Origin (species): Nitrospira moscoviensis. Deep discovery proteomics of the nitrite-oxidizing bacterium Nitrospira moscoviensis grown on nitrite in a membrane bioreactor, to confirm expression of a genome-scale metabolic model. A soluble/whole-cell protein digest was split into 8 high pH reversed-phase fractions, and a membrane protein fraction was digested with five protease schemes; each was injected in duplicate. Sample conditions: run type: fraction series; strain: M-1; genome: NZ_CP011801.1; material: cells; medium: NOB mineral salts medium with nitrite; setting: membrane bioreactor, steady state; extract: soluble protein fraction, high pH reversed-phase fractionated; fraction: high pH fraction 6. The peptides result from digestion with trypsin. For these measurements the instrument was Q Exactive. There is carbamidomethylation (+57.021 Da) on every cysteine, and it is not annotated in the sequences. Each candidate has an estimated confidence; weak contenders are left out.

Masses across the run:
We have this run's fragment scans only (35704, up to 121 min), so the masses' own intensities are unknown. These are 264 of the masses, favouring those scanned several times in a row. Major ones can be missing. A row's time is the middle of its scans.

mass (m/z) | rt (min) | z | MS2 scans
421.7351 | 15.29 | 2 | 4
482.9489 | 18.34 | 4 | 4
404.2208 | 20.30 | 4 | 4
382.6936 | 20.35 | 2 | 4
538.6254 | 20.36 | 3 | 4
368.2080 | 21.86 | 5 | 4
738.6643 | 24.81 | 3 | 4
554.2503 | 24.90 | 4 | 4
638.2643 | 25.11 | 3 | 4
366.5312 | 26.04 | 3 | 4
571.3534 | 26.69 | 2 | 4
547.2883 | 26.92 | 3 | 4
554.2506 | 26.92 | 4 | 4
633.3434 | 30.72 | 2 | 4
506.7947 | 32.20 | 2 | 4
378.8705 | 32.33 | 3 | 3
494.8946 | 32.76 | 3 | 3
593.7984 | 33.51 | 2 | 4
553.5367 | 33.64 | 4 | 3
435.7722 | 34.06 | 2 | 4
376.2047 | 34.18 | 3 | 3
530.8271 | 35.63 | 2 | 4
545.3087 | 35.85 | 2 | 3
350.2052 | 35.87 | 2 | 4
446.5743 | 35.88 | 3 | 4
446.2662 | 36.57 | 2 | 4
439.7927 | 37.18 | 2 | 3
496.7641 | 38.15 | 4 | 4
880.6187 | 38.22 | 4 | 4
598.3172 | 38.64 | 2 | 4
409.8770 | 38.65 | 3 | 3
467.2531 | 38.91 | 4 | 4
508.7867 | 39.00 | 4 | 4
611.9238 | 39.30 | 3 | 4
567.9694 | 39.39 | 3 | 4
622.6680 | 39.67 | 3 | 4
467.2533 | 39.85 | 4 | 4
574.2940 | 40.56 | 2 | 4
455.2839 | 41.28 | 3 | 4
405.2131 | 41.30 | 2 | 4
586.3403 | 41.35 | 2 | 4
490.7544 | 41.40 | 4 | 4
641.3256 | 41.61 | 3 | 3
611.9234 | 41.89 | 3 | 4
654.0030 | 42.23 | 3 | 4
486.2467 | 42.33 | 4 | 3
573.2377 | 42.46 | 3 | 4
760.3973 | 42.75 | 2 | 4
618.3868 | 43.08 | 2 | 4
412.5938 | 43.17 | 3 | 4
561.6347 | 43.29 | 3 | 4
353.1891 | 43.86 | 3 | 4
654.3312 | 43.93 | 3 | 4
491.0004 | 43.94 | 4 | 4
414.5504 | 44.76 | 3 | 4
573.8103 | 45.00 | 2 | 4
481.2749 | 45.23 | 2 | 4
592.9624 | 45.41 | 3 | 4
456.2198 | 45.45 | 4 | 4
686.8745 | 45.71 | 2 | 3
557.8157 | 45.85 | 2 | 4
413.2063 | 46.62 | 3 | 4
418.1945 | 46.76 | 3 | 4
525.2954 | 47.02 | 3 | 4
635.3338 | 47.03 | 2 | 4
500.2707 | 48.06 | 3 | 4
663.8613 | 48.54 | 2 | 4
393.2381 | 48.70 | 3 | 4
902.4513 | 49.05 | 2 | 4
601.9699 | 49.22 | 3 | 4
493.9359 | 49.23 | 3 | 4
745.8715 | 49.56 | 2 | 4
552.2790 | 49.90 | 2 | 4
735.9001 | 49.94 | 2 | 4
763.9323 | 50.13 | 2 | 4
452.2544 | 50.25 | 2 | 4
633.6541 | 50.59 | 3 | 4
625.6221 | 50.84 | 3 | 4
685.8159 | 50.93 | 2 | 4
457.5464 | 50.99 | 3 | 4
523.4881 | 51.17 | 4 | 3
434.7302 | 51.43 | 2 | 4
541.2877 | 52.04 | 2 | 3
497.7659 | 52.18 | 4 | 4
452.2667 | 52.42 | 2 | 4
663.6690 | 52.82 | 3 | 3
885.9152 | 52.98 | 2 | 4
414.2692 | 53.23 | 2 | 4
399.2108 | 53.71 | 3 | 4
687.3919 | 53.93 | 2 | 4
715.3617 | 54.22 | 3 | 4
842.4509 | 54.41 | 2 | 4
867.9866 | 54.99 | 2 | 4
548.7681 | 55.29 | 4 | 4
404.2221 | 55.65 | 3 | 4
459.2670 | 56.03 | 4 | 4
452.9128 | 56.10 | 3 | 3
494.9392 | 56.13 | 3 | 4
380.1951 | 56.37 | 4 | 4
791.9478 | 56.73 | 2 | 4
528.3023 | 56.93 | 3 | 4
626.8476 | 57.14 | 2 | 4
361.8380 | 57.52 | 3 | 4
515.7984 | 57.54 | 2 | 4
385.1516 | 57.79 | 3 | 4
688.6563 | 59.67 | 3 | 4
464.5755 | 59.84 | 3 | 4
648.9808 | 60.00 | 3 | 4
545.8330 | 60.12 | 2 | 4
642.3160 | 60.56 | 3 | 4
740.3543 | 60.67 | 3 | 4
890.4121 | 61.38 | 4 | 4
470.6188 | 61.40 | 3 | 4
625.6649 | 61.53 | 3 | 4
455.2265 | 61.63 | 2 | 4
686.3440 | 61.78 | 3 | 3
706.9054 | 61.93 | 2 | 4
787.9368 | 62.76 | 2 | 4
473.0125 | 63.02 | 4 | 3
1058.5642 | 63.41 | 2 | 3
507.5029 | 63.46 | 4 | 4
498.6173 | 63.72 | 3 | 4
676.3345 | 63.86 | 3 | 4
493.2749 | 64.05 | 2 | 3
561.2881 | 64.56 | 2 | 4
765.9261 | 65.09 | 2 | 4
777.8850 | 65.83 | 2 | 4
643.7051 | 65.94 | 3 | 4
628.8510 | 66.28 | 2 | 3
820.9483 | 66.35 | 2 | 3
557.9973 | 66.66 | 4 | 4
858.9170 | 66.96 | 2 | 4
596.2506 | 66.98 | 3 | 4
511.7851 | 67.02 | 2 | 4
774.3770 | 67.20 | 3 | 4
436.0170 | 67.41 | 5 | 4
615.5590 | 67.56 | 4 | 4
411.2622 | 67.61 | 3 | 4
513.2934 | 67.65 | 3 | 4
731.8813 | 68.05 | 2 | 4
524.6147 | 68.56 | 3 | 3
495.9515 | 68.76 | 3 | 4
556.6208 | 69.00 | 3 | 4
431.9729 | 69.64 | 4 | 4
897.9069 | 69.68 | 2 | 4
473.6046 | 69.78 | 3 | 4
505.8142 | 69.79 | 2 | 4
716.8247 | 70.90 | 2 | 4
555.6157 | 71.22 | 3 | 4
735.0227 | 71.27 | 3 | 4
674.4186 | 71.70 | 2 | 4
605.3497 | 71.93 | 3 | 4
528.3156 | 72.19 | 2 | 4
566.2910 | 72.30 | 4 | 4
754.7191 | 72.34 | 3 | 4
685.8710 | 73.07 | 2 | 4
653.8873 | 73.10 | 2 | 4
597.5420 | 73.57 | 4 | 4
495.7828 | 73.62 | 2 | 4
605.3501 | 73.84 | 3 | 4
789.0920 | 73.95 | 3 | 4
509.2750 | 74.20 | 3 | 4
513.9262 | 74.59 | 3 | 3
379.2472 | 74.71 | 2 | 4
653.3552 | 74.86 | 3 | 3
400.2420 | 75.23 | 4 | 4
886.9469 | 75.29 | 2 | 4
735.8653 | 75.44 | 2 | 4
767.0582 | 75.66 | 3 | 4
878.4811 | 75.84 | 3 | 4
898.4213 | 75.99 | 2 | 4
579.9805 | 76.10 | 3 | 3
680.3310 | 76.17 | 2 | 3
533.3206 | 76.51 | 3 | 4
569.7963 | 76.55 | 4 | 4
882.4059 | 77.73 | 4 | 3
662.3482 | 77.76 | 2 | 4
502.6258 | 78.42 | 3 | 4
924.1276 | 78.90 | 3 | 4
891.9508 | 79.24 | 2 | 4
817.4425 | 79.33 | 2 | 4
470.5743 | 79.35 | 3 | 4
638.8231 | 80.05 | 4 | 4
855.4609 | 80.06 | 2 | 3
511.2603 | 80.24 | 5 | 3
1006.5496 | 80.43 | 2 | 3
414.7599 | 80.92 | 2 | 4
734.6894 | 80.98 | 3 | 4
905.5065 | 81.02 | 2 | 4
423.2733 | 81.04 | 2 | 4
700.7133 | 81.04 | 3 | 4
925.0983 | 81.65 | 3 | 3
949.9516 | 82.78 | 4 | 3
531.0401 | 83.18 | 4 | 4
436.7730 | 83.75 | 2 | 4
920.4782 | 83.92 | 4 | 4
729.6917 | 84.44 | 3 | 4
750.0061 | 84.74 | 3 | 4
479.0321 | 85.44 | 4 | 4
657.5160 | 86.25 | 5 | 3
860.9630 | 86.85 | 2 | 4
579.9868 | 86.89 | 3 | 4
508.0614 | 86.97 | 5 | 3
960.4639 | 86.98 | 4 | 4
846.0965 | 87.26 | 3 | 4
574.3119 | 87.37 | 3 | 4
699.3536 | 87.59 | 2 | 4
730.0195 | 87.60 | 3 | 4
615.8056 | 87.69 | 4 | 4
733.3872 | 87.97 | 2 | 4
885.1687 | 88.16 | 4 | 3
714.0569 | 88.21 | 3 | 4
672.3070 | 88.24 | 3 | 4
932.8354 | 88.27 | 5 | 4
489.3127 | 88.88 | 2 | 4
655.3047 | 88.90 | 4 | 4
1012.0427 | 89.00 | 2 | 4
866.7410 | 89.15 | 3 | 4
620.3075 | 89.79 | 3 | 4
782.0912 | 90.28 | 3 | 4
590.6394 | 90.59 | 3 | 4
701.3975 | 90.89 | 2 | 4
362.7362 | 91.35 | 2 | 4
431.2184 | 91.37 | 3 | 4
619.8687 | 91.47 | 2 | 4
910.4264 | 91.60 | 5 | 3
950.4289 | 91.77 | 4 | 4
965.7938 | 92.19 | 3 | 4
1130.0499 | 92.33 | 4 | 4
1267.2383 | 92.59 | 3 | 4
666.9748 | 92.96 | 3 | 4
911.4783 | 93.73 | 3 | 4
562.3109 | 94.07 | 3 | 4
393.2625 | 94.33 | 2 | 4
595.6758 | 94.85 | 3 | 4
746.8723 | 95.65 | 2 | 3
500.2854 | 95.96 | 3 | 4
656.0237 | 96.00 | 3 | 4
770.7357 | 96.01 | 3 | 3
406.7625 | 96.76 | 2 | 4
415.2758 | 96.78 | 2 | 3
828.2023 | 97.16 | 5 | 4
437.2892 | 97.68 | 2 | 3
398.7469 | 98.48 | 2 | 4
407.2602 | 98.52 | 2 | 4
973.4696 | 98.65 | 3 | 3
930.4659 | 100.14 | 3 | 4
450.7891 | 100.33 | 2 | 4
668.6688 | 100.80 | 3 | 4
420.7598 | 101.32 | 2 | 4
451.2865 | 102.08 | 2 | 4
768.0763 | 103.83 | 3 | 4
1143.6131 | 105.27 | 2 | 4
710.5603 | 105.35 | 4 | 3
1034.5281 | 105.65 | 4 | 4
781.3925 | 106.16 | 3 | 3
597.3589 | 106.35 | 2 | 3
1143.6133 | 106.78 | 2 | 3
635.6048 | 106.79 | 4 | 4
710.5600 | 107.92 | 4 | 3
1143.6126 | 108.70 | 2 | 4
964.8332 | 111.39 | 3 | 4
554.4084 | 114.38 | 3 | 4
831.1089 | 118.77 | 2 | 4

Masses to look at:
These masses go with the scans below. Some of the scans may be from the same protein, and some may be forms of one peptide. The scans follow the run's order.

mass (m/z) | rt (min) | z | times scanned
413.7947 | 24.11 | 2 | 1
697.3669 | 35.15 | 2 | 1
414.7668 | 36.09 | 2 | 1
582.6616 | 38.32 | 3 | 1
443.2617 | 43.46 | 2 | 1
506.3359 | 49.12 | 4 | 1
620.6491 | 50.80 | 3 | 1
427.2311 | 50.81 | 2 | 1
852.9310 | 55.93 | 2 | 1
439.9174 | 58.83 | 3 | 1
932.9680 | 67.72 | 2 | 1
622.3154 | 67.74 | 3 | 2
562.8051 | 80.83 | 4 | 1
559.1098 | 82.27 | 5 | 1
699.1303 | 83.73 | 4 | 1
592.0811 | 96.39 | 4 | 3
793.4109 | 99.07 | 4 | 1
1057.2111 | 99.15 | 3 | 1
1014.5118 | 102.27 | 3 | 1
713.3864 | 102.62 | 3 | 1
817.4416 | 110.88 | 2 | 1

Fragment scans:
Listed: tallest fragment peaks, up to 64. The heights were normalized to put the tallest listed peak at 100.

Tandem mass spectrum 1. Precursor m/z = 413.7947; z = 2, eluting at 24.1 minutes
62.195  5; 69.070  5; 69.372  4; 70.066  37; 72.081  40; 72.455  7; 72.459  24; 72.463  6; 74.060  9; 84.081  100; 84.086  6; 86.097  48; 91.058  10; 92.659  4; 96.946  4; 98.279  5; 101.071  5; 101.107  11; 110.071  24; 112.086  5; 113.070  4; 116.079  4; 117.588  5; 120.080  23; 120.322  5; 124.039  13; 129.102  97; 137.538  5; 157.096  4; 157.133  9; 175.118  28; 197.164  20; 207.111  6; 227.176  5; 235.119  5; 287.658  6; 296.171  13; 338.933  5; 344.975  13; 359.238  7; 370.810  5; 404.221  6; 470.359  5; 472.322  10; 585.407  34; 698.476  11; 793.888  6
Possible identities:
  KIIILAR [98%]
Annotated peaks:
84.081 imm(K-17)
86.097 imm(L/I)
585.407 y5
175.118 y1
101.107 a1
472.322 y4
359.238 y3
112.086 imm(R-17)

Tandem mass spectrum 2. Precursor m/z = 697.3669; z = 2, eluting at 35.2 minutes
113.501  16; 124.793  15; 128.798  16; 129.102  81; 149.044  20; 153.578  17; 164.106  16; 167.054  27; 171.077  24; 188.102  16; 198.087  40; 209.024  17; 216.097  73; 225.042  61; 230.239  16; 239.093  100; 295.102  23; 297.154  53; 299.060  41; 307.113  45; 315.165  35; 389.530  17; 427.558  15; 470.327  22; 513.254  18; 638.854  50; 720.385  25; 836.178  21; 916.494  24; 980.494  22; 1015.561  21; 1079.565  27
Possible identities:
  NTVVIM[Oxidation]TSNIGTK [90%]
Annotated peaks:
129.102 y1-18
216.097 b2
297.154 b3-18
198.087 b2-18
315.165 b3
1079.565 y10
720.385 y7
980.494 y9
188.102 a2

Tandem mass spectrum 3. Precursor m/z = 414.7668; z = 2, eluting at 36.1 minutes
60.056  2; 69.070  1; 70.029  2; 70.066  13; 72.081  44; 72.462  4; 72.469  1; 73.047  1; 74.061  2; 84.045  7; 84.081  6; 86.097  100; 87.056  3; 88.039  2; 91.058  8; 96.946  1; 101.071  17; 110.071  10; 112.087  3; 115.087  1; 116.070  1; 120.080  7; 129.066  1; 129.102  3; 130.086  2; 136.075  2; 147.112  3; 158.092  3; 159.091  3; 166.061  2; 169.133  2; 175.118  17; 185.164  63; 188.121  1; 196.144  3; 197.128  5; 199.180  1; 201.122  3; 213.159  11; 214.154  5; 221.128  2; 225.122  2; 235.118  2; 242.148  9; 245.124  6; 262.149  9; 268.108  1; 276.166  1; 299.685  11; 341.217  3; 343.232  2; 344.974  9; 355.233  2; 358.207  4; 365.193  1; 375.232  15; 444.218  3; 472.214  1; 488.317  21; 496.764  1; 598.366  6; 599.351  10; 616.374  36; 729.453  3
Possible identities:
  VIQILSR [50%]
  VLQILSR [50%]
The sequence fits with Ile and with Leu.
Annotated peaks under the best match:
86.097 imm(L/I)
185.164 a2
72.081 imm(V)
616.374 y5
488.317 y4
101.071 imm(Q)
175.118 y1
375.232 y3
213.159 b2
299.685 y5-18^2+
599.351 y5-17
242.148 IQ internal
262.149 y2
84.045 imm(Q-17)
598.366 y5-18
245.124 y2-17
214.154 IQ-28 internal
358.207 y3-17
112.087 imm(R-17)
729.453 y6
158.092 y1-17
201.122 LS internal
341.217 b3
355.233 IQI internal

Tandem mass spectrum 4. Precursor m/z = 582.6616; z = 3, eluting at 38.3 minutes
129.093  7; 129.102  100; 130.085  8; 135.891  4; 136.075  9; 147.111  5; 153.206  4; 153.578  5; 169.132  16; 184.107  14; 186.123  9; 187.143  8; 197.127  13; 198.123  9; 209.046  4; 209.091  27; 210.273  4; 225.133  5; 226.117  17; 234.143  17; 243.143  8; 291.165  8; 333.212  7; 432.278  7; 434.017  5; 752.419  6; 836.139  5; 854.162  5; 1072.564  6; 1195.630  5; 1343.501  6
Possible identities:
  NKPVIGKEDVAYVVSK [90%]
Annotated peaks:
129.102 y1-18
226.117 b2-17
234.143 y2
136.075 imm(Y)
130.085 y1-17
243.143 b2
333.212 y3
432.278 y4
752.419 y14^2+
147.111 y1
225.133 b2-18

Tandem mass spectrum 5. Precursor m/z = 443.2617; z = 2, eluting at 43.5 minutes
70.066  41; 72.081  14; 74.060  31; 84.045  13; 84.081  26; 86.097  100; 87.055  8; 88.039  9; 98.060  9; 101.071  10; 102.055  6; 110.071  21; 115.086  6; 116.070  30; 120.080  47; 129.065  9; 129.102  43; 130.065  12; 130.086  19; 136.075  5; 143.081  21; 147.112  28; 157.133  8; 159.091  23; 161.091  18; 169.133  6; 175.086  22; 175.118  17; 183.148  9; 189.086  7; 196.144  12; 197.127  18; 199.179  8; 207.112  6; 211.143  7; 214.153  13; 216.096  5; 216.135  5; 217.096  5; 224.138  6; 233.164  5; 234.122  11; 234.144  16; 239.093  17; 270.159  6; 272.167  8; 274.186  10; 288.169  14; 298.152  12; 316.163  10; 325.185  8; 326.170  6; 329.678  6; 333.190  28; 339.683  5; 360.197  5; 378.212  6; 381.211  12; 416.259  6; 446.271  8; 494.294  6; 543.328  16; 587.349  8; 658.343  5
Possible identities:
  QITPIWK [95%]
Annotated peaks:
86.097 imm(L/I)
129.102 y1-18
70.066 imm(P)
74.060 imm(T)
147.112 y1
333.190 y2
84.081 imm(K-17)
159.091 imm(W)
130.086 y1-17
543.328 y4
84.045 imm(Q-17)
214.153 a2
316.163 y2-17
101.071 a1
272.167 y4^2+
446.271 y3
325.185 b3-18
224.138 b2-18
326.170 b3-17

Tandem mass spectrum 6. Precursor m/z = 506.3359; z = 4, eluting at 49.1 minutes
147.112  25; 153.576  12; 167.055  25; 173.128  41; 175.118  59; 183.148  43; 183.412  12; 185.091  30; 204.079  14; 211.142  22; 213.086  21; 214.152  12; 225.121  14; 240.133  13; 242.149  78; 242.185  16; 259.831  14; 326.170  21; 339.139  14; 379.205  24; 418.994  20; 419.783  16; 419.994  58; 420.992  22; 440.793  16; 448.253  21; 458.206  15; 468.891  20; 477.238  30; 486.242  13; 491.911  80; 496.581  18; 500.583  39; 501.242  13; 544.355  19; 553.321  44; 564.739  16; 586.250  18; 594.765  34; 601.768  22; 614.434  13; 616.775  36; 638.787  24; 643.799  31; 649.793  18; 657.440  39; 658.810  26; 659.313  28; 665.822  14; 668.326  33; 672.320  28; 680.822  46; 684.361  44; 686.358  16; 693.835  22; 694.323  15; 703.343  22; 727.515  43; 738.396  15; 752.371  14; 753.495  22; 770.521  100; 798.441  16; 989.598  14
Possible identities: no reliable match

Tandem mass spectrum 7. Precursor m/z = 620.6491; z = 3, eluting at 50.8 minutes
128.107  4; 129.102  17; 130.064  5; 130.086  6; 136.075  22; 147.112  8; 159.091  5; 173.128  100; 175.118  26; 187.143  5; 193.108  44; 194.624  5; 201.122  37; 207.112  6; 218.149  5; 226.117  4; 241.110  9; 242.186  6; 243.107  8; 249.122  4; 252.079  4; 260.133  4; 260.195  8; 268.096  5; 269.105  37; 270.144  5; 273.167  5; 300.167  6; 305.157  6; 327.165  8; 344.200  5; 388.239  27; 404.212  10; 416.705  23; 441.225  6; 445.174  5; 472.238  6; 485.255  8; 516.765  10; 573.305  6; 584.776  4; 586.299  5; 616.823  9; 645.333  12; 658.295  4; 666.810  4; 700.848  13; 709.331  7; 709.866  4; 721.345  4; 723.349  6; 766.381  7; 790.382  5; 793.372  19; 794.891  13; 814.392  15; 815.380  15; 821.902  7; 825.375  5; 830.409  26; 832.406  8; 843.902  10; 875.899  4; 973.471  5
Possible identities:
  SLAGNQGSLSIPMTN[Deamidated]GRR [95%]
Annotated peaks:
173.128 a2
201.122 b2
388.239 y3
175.118 y1
830.409 y16^2+
416.705 y7^2+
814.392 y7-18
815.380 y7-17
794.891 y15^2+
700.848 y13-17^2+
645.333 y12^2+
516.765 y9^2+
616.823 y11^2+
485.255 y4-18
832.406 y7
243.107 NQ internal
766.381 y14^2+
821.902 y16-17^2+
573.305 y10^2+
194.624 y3^2+
586.299 y5-18
445.174 PMTN[Deamidated] internal
658.295 PMTN[Deamidated]GR internal

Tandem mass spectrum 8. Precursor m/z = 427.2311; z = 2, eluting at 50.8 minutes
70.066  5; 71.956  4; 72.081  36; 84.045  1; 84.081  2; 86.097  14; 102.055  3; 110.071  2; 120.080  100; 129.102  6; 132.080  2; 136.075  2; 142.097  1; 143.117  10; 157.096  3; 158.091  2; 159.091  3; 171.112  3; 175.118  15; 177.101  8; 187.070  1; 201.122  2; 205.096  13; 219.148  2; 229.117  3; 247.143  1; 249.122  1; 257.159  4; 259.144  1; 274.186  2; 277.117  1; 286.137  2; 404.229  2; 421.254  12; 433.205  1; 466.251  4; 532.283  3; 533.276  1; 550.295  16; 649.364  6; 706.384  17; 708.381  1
Possible identities:
  FGVEFVR [99%]
Annotated peaks:
120.080 imm(F)
72.081 imm(V)
706.384 y6
550.295 y4
175.118 y1
205.096 b2
421.254 y3
177.101 a2
129.102 GV-28 internal
649.364 y5
257.159 y2-17
102.055 imm(E)
532.283 y4-18
229.117 VE internal
157.096 GV internal
286.137 GVE internal
201.122 VE-28 internal
274.186 y2
158.091 y1-17
404.229 y3-17
219.148 FV-28 internal
277.117 EF internal
84.045 imm(E-18)
247.143 FV internal
433.205 b4
249.122 EF-28 internal

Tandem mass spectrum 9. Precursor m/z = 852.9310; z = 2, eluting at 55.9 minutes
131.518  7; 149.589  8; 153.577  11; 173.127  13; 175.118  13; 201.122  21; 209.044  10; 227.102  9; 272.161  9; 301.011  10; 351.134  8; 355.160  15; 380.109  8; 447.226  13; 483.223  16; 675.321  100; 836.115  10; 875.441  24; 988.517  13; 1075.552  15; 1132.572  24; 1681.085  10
Possible identities:
  SLAGNQGSLSIPMTNGR isolated at M+2 [99%]
Annotated peaks:
675.321 y6
1132.572 y11
875.441 y8
201.122 b2
1075.552 y10
447.226 y4
988.517 y9
175.118 y1
173.127 a2
272.161 b3

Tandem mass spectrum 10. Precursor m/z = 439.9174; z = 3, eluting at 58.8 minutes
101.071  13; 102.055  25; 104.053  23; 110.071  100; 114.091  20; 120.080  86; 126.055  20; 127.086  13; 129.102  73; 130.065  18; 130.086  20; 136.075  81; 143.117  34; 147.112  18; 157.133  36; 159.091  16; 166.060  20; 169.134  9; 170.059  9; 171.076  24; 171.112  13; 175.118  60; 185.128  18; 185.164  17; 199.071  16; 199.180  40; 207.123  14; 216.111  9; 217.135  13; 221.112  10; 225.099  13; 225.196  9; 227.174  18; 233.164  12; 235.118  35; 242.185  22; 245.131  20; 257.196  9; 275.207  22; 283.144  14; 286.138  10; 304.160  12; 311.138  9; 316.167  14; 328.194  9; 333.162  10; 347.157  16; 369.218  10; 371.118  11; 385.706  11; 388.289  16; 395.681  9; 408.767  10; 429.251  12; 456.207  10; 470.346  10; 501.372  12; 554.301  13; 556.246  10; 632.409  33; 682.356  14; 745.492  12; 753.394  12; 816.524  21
Possible identities:
  ESDGIALMILKK [99%]
Annotated peaks:
129.102 y1-18
632.409 y5
102.055 a1
104.053 imm(M)
275.207 y2
816.524 y7
130.086 y1-17
147.112 y1
199.071 b2-18
388.289 y3
745.492 y6
501.372 y4
371.118 b4-18
408.767 y7^2+
257.196 y2-18

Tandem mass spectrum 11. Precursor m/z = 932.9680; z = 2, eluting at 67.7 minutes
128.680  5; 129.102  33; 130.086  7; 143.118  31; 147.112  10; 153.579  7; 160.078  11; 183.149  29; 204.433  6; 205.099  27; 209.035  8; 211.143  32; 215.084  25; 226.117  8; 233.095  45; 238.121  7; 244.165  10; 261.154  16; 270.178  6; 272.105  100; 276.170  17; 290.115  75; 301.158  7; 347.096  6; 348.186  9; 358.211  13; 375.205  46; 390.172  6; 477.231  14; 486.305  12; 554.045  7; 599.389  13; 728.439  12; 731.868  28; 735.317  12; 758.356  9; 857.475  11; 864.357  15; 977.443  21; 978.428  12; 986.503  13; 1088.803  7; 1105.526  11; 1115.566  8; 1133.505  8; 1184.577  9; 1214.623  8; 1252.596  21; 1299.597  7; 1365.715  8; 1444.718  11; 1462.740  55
Possible identities:
  MTGIPLFKLEEEESNK [99%]
Annotated peaks:
272.105 b3-18
290.115 b3
1462.740 y12
233.095 b2
129.102 y1-18
211.143 IP internal
183.149 IP-28 internal
731.868 y12^2+
205.099 a2
215.084 b2-18
1252.596 y10
977.443 y8
276.170 FK internal
261.154 y2
864.357 y7
477.231 y4
599.389 PLFKL internal
358.211 PLF internal
735.317 y6
486.305 PLFK internal
1105.526 y9
1444.718 y12-18
147.112 y1
348.186 y3
1365.715 y11
130.086 y1-17

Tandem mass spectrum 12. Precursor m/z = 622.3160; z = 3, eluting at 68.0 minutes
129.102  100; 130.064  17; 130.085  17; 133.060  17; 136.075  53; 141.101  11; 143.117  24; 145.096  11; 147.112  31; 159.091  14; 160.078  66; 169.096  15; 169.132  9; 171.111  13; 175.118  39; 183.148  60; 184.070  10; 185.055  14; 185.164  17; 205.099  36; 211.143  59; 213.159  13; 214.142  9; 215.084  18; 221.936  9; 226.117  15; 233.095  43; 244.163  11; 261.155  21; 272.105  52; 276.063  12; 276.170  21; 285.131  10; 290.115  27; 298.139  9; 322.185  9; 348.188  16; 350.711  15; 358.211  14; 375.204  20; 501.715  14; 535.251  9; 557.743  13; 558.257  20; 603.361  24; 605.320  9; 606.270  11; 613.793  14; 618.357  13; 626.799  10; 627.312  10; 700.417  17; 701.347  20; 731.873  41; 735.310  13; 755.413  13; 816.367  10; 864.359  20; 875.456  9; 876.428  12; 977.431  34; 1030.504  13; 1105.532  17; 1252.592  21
The same neutral mass as scan 11, at another charge and at about the same time. Shared peaks include scan 11's y2, y3, y6, y7, y8, y9, y10 and y12^2+.
Possible identities:
  MTGIPLFKLEEEESNK [99%]
Annotated peaks:
129.102 y1-18
272.105 b3-18
233.095 b2
731.873 y12^2+
205.099 a2
977.431 y8
147.112 y1
290.115 b3
1252.592 y10
261.155 y2
864.359 y7
215.084 b2-18
1105.532 y9
130.085 y1-17
348.188 y3
358.211 PLF internal
735.310 y6
606.270 y5
626.799 y10^2+

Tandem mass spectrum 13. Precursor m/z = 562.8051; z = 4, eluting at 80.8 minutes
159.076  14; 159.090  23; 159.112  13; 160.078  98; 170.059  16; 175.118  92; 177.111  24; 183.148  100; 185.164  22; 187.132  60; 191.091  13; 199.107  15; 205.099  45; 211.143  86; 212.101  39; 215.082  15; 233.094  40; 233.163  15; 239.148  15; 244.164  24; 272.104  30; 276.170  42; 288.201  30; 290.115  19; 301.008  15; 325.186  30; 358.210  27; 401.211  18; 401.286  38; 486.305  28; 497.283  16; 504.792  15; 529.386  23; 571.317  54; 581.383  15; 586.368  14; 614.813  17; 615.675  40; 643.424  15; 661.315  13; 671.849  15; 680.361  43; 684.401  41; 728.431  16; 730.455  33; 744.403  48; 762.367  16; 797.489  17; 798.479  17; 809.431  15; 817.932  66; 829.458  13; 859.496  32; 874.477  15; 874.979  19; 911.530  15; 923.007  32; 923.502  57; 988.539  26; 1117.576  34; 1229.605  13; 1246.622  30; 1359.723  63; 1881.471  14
Possible identities:
  MTGIPLFKLEEEESNKLLR isolated at M+1 [99%]
Annotated peaks:
183.148 IP-28 internal
175.118 y1
211.143 IP internal
817.932 y13^2+
1359.723 y11
923.502 y15^2+ isotope
744.403 y12^2+
205.099 a2
680.361 y11^2+
276.170 FK internal
615.675 y15^3+
233.094 b2
401.286 y3
1117.576 y9
730.455 y6
859.496 y7
923.007 y15^2+
272.104 b3-18
1246.622 y10
288.201 y2
486.305 PLFK internal
358.210 PLF internal
988.539 y8
529.386 y4
290.115 b3
874.979 y14^2+ isotope
614.813 y10-18^2+
728.431 PLFKLE internal
671.849 y11-17^2+
874.477 y14^2+
809.431 y13-17^2+
643.424 y5
215.082 b2-18
159.076 TG internal
1229.605 y10-17

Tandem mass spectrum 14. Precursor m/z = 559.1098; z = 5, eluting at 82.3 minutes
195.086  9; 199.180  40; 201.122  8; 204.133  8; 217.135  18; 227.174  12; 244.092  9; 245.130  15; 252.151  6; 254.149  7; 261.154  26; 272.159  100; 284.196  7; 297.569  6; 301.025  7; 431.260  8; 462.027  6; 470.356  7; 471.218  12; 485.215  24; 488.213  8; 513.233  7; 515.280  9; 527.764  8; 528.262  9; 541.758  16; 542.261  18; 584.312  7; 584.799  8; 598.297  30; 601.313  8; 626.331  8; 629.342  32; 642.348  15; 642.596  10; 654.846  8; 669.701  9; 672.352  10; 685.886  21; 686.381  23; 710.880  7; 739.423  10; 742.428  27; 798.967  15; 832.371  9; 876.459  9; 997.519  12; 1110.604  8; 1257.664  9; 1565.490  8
Possible identities:
  LLGHNHIGSEHLLLGLLREEEGIGGK [90%]
Annotated peaks:
199.180 a2
629.342 y12^2+
598.297 b11^2+
742.428 y14^2+
261.154 y3
685.886 y13^2+
798.967 y15^2+
227.174 b2
672.352 b6
1257.664 y12
669.701 y19^3+
431.260 y5
654.846 b12^2+
204.133 y2
284.196 b3

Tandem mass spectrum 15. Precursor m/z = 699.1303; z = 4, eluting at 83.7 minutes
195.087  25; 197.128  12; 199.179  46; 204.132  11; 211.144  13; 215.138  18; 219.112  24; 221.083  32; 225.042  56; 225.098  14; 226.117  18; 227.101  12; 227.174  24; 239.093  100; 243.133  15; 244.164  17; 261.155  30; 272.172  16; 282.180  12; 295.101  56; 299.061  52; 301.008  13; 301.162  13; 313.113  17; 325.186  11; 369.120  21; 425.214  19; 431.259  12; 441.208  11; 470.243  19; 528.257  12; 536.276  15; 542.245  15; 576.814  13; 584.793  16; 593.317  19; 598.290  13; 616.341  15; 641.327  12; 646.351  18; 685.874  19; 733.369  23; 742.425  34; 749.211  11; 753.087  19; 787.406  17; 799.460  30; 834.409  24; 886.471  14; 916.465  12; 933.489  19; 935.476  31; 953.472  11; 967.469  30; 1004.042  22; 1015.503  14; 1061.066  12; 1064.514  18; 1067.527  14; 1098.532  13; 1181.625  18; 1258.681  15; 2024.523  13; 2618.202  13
Possible identities:
  LLGHN[Deamidated]HIGSEHLLLGLLREEEGIGGK isolated at M+1 [85%]
Annotated peaks:
199.179 a2
742.425 y14^2+
261.155 y3
227.174 b2
1004.042 y19^2+
753.087 y21^3+
685.874 y13^2+
1181.625 b21^2+
536.276 b5
431.259 y5
204.132 y2

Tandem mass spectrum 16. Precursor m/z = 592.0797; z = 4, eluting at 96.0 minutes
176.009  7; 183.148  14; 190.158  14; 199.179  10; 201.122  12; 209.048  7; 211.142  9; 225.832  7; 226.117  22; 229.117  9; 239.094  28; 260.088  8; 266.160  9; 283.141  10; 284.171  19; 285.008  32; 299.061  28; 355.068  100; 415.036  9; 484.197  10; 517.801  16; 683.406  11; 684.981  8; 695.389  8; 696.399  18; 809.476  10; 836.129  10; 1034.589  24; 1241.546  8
Possible identities:
  VKDLVQLLDGSYPQIGELIHK [90%]
Annotated peaks:
1034.589 y9
284.171 y2
696.399 y6
517.801 y9^2+
683.406 b6
809.476 y7
266.160 y2-18
211.142 b2-17
260.088 DGS internal

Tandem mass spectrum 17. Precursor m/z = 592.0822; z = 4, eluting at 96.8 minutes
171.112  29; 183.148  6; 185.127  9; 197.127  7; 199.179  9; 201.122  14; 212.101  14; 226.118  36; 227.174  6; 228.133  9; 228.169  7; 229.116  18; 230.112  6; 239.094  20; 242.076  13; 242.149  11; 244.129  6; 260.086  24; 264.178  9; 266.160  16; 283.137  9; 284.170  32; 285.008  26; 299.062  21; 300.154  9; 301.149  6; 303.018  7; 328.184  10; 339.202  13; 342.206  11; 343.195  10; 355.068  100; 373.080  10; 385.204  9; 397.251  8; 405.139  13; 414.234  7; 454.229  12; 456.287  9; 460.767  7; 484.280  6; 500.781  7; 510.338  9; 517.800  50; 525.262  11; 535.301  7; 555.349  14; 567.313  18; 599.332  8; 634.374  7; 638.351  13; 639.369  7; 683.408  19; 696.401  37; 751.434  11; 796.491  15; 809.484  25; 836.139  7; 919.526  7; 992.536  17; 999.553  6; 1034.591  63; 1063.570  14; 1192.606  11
Same precursor as scan 16. Shared peaks include scan 16's b6, y2, y6, y7, y9 and y9^2+.
Possible identities:
  VKDLVQLLDGSYPQIGELIHK [99%]
Annotated peaks:
1034.591 y9
517.800 y9^2+
696.401 y6
284.170 y2
809.484 y7
260.086 DGS internal
683.408 b6
567.313 y20^4+
266.160 y2-18
796.491 b7
555.349 b5
638.351 PQIGEL internal
242.076 DGS-18 internal
339.202 PQI internal
342.206 b6^2+
525.262 PQIGE internal
328.184 DLV internal
343.195 b3
300.154 IGE internal
510.338 y4
599.332 y10^2+
397.251 y3
228.169 b2
919.526 y8-18

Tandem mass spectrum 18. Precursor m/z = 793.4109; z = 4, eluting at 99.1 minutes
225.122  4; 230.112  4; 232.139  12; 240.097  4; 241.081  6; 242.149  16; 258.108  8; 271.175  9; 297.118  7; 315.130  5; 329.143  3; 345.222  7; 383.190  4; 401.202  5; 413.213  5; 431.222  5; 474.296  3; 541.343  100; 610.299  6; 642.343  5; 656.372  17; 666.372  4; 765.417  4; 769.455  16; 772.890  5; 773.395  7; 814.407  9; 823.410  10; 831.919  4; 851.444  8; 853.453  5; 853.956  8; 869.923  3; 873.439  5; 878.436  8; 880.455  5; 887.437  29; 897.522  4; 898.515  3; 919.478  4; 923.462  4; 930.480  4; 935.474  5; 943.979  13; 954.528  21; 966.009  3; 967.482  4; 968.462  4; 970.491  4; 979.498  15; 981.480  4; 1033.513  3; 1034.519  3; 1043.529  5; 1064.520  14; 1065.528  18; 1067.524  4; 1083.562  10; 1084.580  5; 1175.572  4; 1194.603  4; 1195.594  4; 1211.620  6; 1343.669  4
Possible identities:
  KSNTPALDEFGRDLTQLAQEGQLDPVIGR isolated at M+2 [99%]
Annotated peaks:
541.343 y5
887.437 b16^2+
954.528 y9
656.372 y6
769.455 y7
242.149 QL internal
979.498 b18^2+
943.979 b17^2+
232.139 y2
1083.562 y10
823.410 b15^2+
814.407 b15-18^2+
271.175 y5^2+
258.108 QE internal
878.436 b16-18^2+
345.222 y3
773.395 b14^2+ isotope
297.118 QEG-18 internal
1211.620 y11
315.130 QEG internal
413.213 b4-18
772.890 b14^2+
935.474 b17-17^2+
431.222 b4
1043.529 b19^2+
897.522 y8
240.097 QE-18 internal
970.491 b18-18^2+
1194.603 y11-17
230.112 TQ internal
329.143 AQE internal
1034.519 b19-18^2+

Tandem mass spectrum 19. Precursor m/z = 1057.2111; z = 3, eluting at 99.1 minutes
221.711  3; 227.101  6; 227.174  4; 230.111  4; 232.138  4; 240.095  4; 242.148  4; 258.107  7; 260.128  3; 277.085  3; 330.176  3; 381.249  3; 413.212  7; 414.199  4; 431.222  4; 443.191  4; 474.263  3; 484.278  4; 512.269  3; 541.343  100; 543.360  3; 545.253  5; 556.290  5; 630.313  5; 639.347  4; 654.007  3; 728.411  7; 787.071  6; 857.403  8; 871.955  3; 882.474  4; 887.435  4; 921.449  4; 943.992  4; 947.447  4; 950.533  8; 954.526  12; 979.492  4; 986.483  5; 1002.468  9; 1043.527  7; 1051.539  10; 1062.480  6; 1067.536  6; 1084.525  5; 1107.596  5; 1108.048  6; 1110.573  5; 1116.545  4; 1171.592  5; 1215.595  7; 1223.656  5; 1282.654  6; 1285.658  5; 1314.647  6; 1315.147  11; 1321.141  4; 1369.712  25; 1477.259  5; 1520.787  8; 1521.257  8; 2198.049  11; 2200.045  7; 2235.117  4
Possible identities:
  KSNTPALDEFGRDLTQLAQEGQLDPVIGR isolated at M+1 [90%]
Annotated peaks:
541.343 y5
1369.712 y25^2+
954.526 y9
2198.049 b20-17
1315.147 b24^2+ isotope
1520.787 y28^2+
1043.527 b19^2+
413.212 b4-18
258.107 QE internal
1108.048 b20^2+
1282.654 y12
1314.647 b24^2+
1171.592 y21^2+
1477.259 y27^2+
1285.658 y23^2+
232.138 y2
943.992 b17^2+
887.435 b16^2+
230.111 TQ internal
431.222 b4
240.095 QE-18 internal
979.492 b18^2+
414.199 b4-17
242.148 QL internal
639.347 y6-17
330.176 b3

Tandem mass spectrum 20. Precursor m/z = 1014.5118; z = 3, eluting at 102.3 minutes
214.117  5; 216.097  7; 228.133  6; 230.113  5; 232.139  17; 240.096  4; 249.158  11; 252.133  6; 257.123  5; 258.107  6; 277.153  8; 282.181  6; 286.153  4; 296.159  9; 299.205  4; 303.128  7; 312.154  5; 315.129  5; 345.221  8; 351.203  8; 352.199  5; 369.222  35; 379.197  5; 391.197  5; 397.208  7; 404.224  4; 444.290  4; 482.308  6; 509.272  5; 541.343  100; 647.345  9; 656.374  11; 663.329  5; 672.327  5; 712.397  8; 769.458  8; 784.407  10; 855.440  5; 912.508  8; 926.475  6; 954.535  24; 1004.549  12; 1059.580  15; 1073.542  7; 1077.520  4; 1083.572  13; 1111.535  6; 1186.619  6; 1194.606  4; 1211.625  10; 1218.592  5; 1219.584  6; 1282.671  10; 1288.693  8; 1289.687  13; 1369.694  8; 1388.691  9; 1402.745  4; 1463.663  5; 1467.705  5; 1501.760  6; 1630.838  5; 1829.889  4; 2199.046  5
Possible identities:
  SNTPALDEFGRDLTQLAQEGQLDPVIGR isolated at M+1 [90%]
Annotated peaks:
541.343 y5
954.535 y9
232.139 y2
1083.572 y10
656.374 y6
1282.671 y12
1211.625 y11
345.221 y3
769.458 y7
1369.694 y25^2+
303.128 b3
397.208 PALD internal
282.181 PAL internal
315.129 QEG internal
312.154 DPV internal
1829.889 b17
1194.606 y11-17
444.290 y4

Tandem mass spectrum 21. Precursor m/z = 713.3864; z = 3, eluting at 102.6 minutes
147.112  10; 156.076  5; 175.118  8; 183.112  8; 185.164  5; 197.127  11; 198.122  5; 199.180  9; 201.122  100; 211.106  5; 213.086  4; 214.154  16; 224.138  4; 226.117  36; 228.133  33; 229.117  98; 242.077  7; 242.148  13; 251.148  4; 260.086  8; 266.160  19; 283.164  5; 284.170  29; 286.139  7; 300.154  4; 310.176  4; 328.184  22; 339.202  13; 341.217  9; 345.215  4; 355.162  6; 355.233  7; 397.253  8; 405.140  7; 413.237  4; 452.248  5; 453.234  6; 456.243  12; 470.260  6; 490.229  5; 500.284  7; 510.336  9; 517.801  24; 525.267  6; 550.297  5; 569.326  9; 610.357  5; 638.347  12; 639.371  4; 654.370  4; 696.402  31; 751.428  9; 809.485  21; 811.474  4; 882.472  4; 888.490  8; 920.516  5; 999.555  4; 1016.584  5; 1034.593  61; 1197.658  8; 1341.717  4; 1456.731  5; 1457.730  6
Against scan 16, this peptide measures about 227.15 Da lighter. Shared peaks include scan 16's y2, y6, y7, y9 and y9^2+. Shifted by that mass: that scan's b6 to 456.243 (b4 here).
Possible identities:
  DLVQLLDGSYPQIGELIHK [99%]
Annotated peaks:
201.122 a2
229.117 b2
1034.593 y9
226.117 PQ internal
228.133 VQ internal
696.402 y6
284.170 y2
517.801 y9^2+
328.184 b3
809.485 y7
266.160 y2-18
214.154 QL-28 internal
339.202 PQI internal
242.148 QL internal
638.347 PQIGEL internal
456.243 b4
147.112 y1
569.326 b5
510.336 y4
341.217 LVQ internal
260.086 DGS internal
397.253 y3
1197.658 y10
286.139 LDG internal
355.233 QLL internal
242.077 DGS-18 internal
525.267 PQIGE internal
470.260 QLLD internal
1457.730 y13 isotope
920.516 y8-17
198.122 PQ-28 internal
1016.584 y9-18
211.106 b2-18
1456.731 y13
300.154 IGE internal
251.148 IH internal
1341.717 y12
413.237 IGEL internal
310.176 b3-18

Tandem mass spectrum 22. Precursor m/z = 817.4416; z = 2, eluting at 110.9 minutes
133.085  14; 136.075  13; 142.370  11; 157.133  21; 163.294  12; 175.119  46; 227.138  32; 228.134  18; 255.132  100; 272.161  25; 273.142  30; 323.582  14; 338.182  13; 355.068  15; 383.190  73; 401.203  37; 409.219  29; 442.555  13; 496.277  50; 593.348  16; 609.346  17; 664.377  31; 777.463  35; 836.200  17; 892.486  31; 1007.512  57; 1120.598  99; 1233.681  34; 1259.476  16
Possible identities:
  ATVELKSEAQMVTVK [60%]
Annotated peaks:
1120.598 y10
383.190 b4-18
496.277 b5-18
401.203 b4
1233.681 y11
272.161 b3

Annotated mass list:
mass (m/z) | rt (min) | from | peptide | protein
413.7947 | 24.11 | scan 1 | KIIILAR | clpC
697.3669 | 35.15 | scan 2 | NTVVIM[Oxidation]TSNIGTK | clpC
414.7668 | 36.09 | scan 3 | VIQILSR (I or L uncertain) | clpC
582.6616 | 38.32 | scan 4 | NKPVIGKEDVAYVVSK | clpC
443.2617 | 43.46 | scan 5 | QITPIWK | Molybdopterin synthase catalytic subunit (A0A0K2GA93)
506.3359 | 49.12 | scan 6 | unlabelled | -
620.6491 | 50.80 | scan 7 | SLAGNQGSLSIPMTN[Deamidated]GRR | Molybdopterin synthase catalytic subunit (A0A0K2GA93)
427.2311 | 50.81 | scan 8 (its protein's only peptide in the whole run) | FGVEFVR | PilZ domain-containing protein (A0A0K2G9W6) (rests on one peptide)
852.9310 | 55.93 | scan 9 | SLAGNQGSLSIPMTNGR isolated at M+2 | Molybdopterin synthase catalytic subunit (A0A0K2GA93)
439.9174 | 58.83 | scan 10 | ESDGIALMILKK | clpC
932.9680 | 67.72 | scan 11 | MTGIPLFKLEEEESNK | clpC
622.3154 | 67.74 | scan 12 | MTGIPLFKLEEEESNK | clpC
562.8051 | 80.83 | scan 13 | MTGIPLFKLEEEESNKLLR isolated at M+1 | clpC
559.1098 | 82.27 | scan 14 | LLGHNHIGSEHLLLGLLREEEGIGGK | clpC
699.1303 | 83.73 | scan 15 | LLGHN[Deamidated]HIGSEHLLLGLLREEEGIGGK isolated at M+1 | clpC
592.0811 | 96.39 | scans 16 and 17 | VKDLVQLLDGSYPQIGELIHK | Molybdopterin synthase catalytic subunit (A0A0K2GA93)
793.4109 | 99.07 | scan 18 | KSNTPALDEFGRDLTQLAQEGQLDPVIGR isolated at M+2 | clpC
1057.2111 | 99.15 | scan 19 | KSNTPALDEFGRDLTQLAQEGQLDPVIGR isolated at M+1 | clpC
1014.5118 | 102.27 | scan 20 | SNTPALDEFGRDLTQLAQEGQLDPVIGR isolated at M+1 | clpC
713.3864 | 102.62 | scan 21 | DLVQLLDGSYPQIGELIHK | Molybdopterin synthase catalytic subunit (A0A0K2GA93)
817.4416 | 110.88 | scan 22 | ATVELKSEAQMVTVK (uncertain) | Molybdopterin synthase catalytic subunit (A0A0K2GA93), if the peptide is right

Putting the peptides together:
- Scans 1, 2, 3, 4, 10, 11, 12, 13, 14, 15, 18, 19 and 20: 10 peptides of Negative regulator of genetic competence ClpC/MecB (clpC, A0A0K2GD33). These scans cover residues 11-17, 40-51, 98-123, 154-182, 189-195, 464-498 and 648-660 of its 808 residues.
- Scans 5, 7, 9, 16, 17 and 21: 5 peptides of Molybdopterin synthase catalytic subunit (NITMOv2_1438, A0A0K2GA93). These scans cover residues 40-78 and 237-243 of its 258 residues. Scan 22 may belong here too.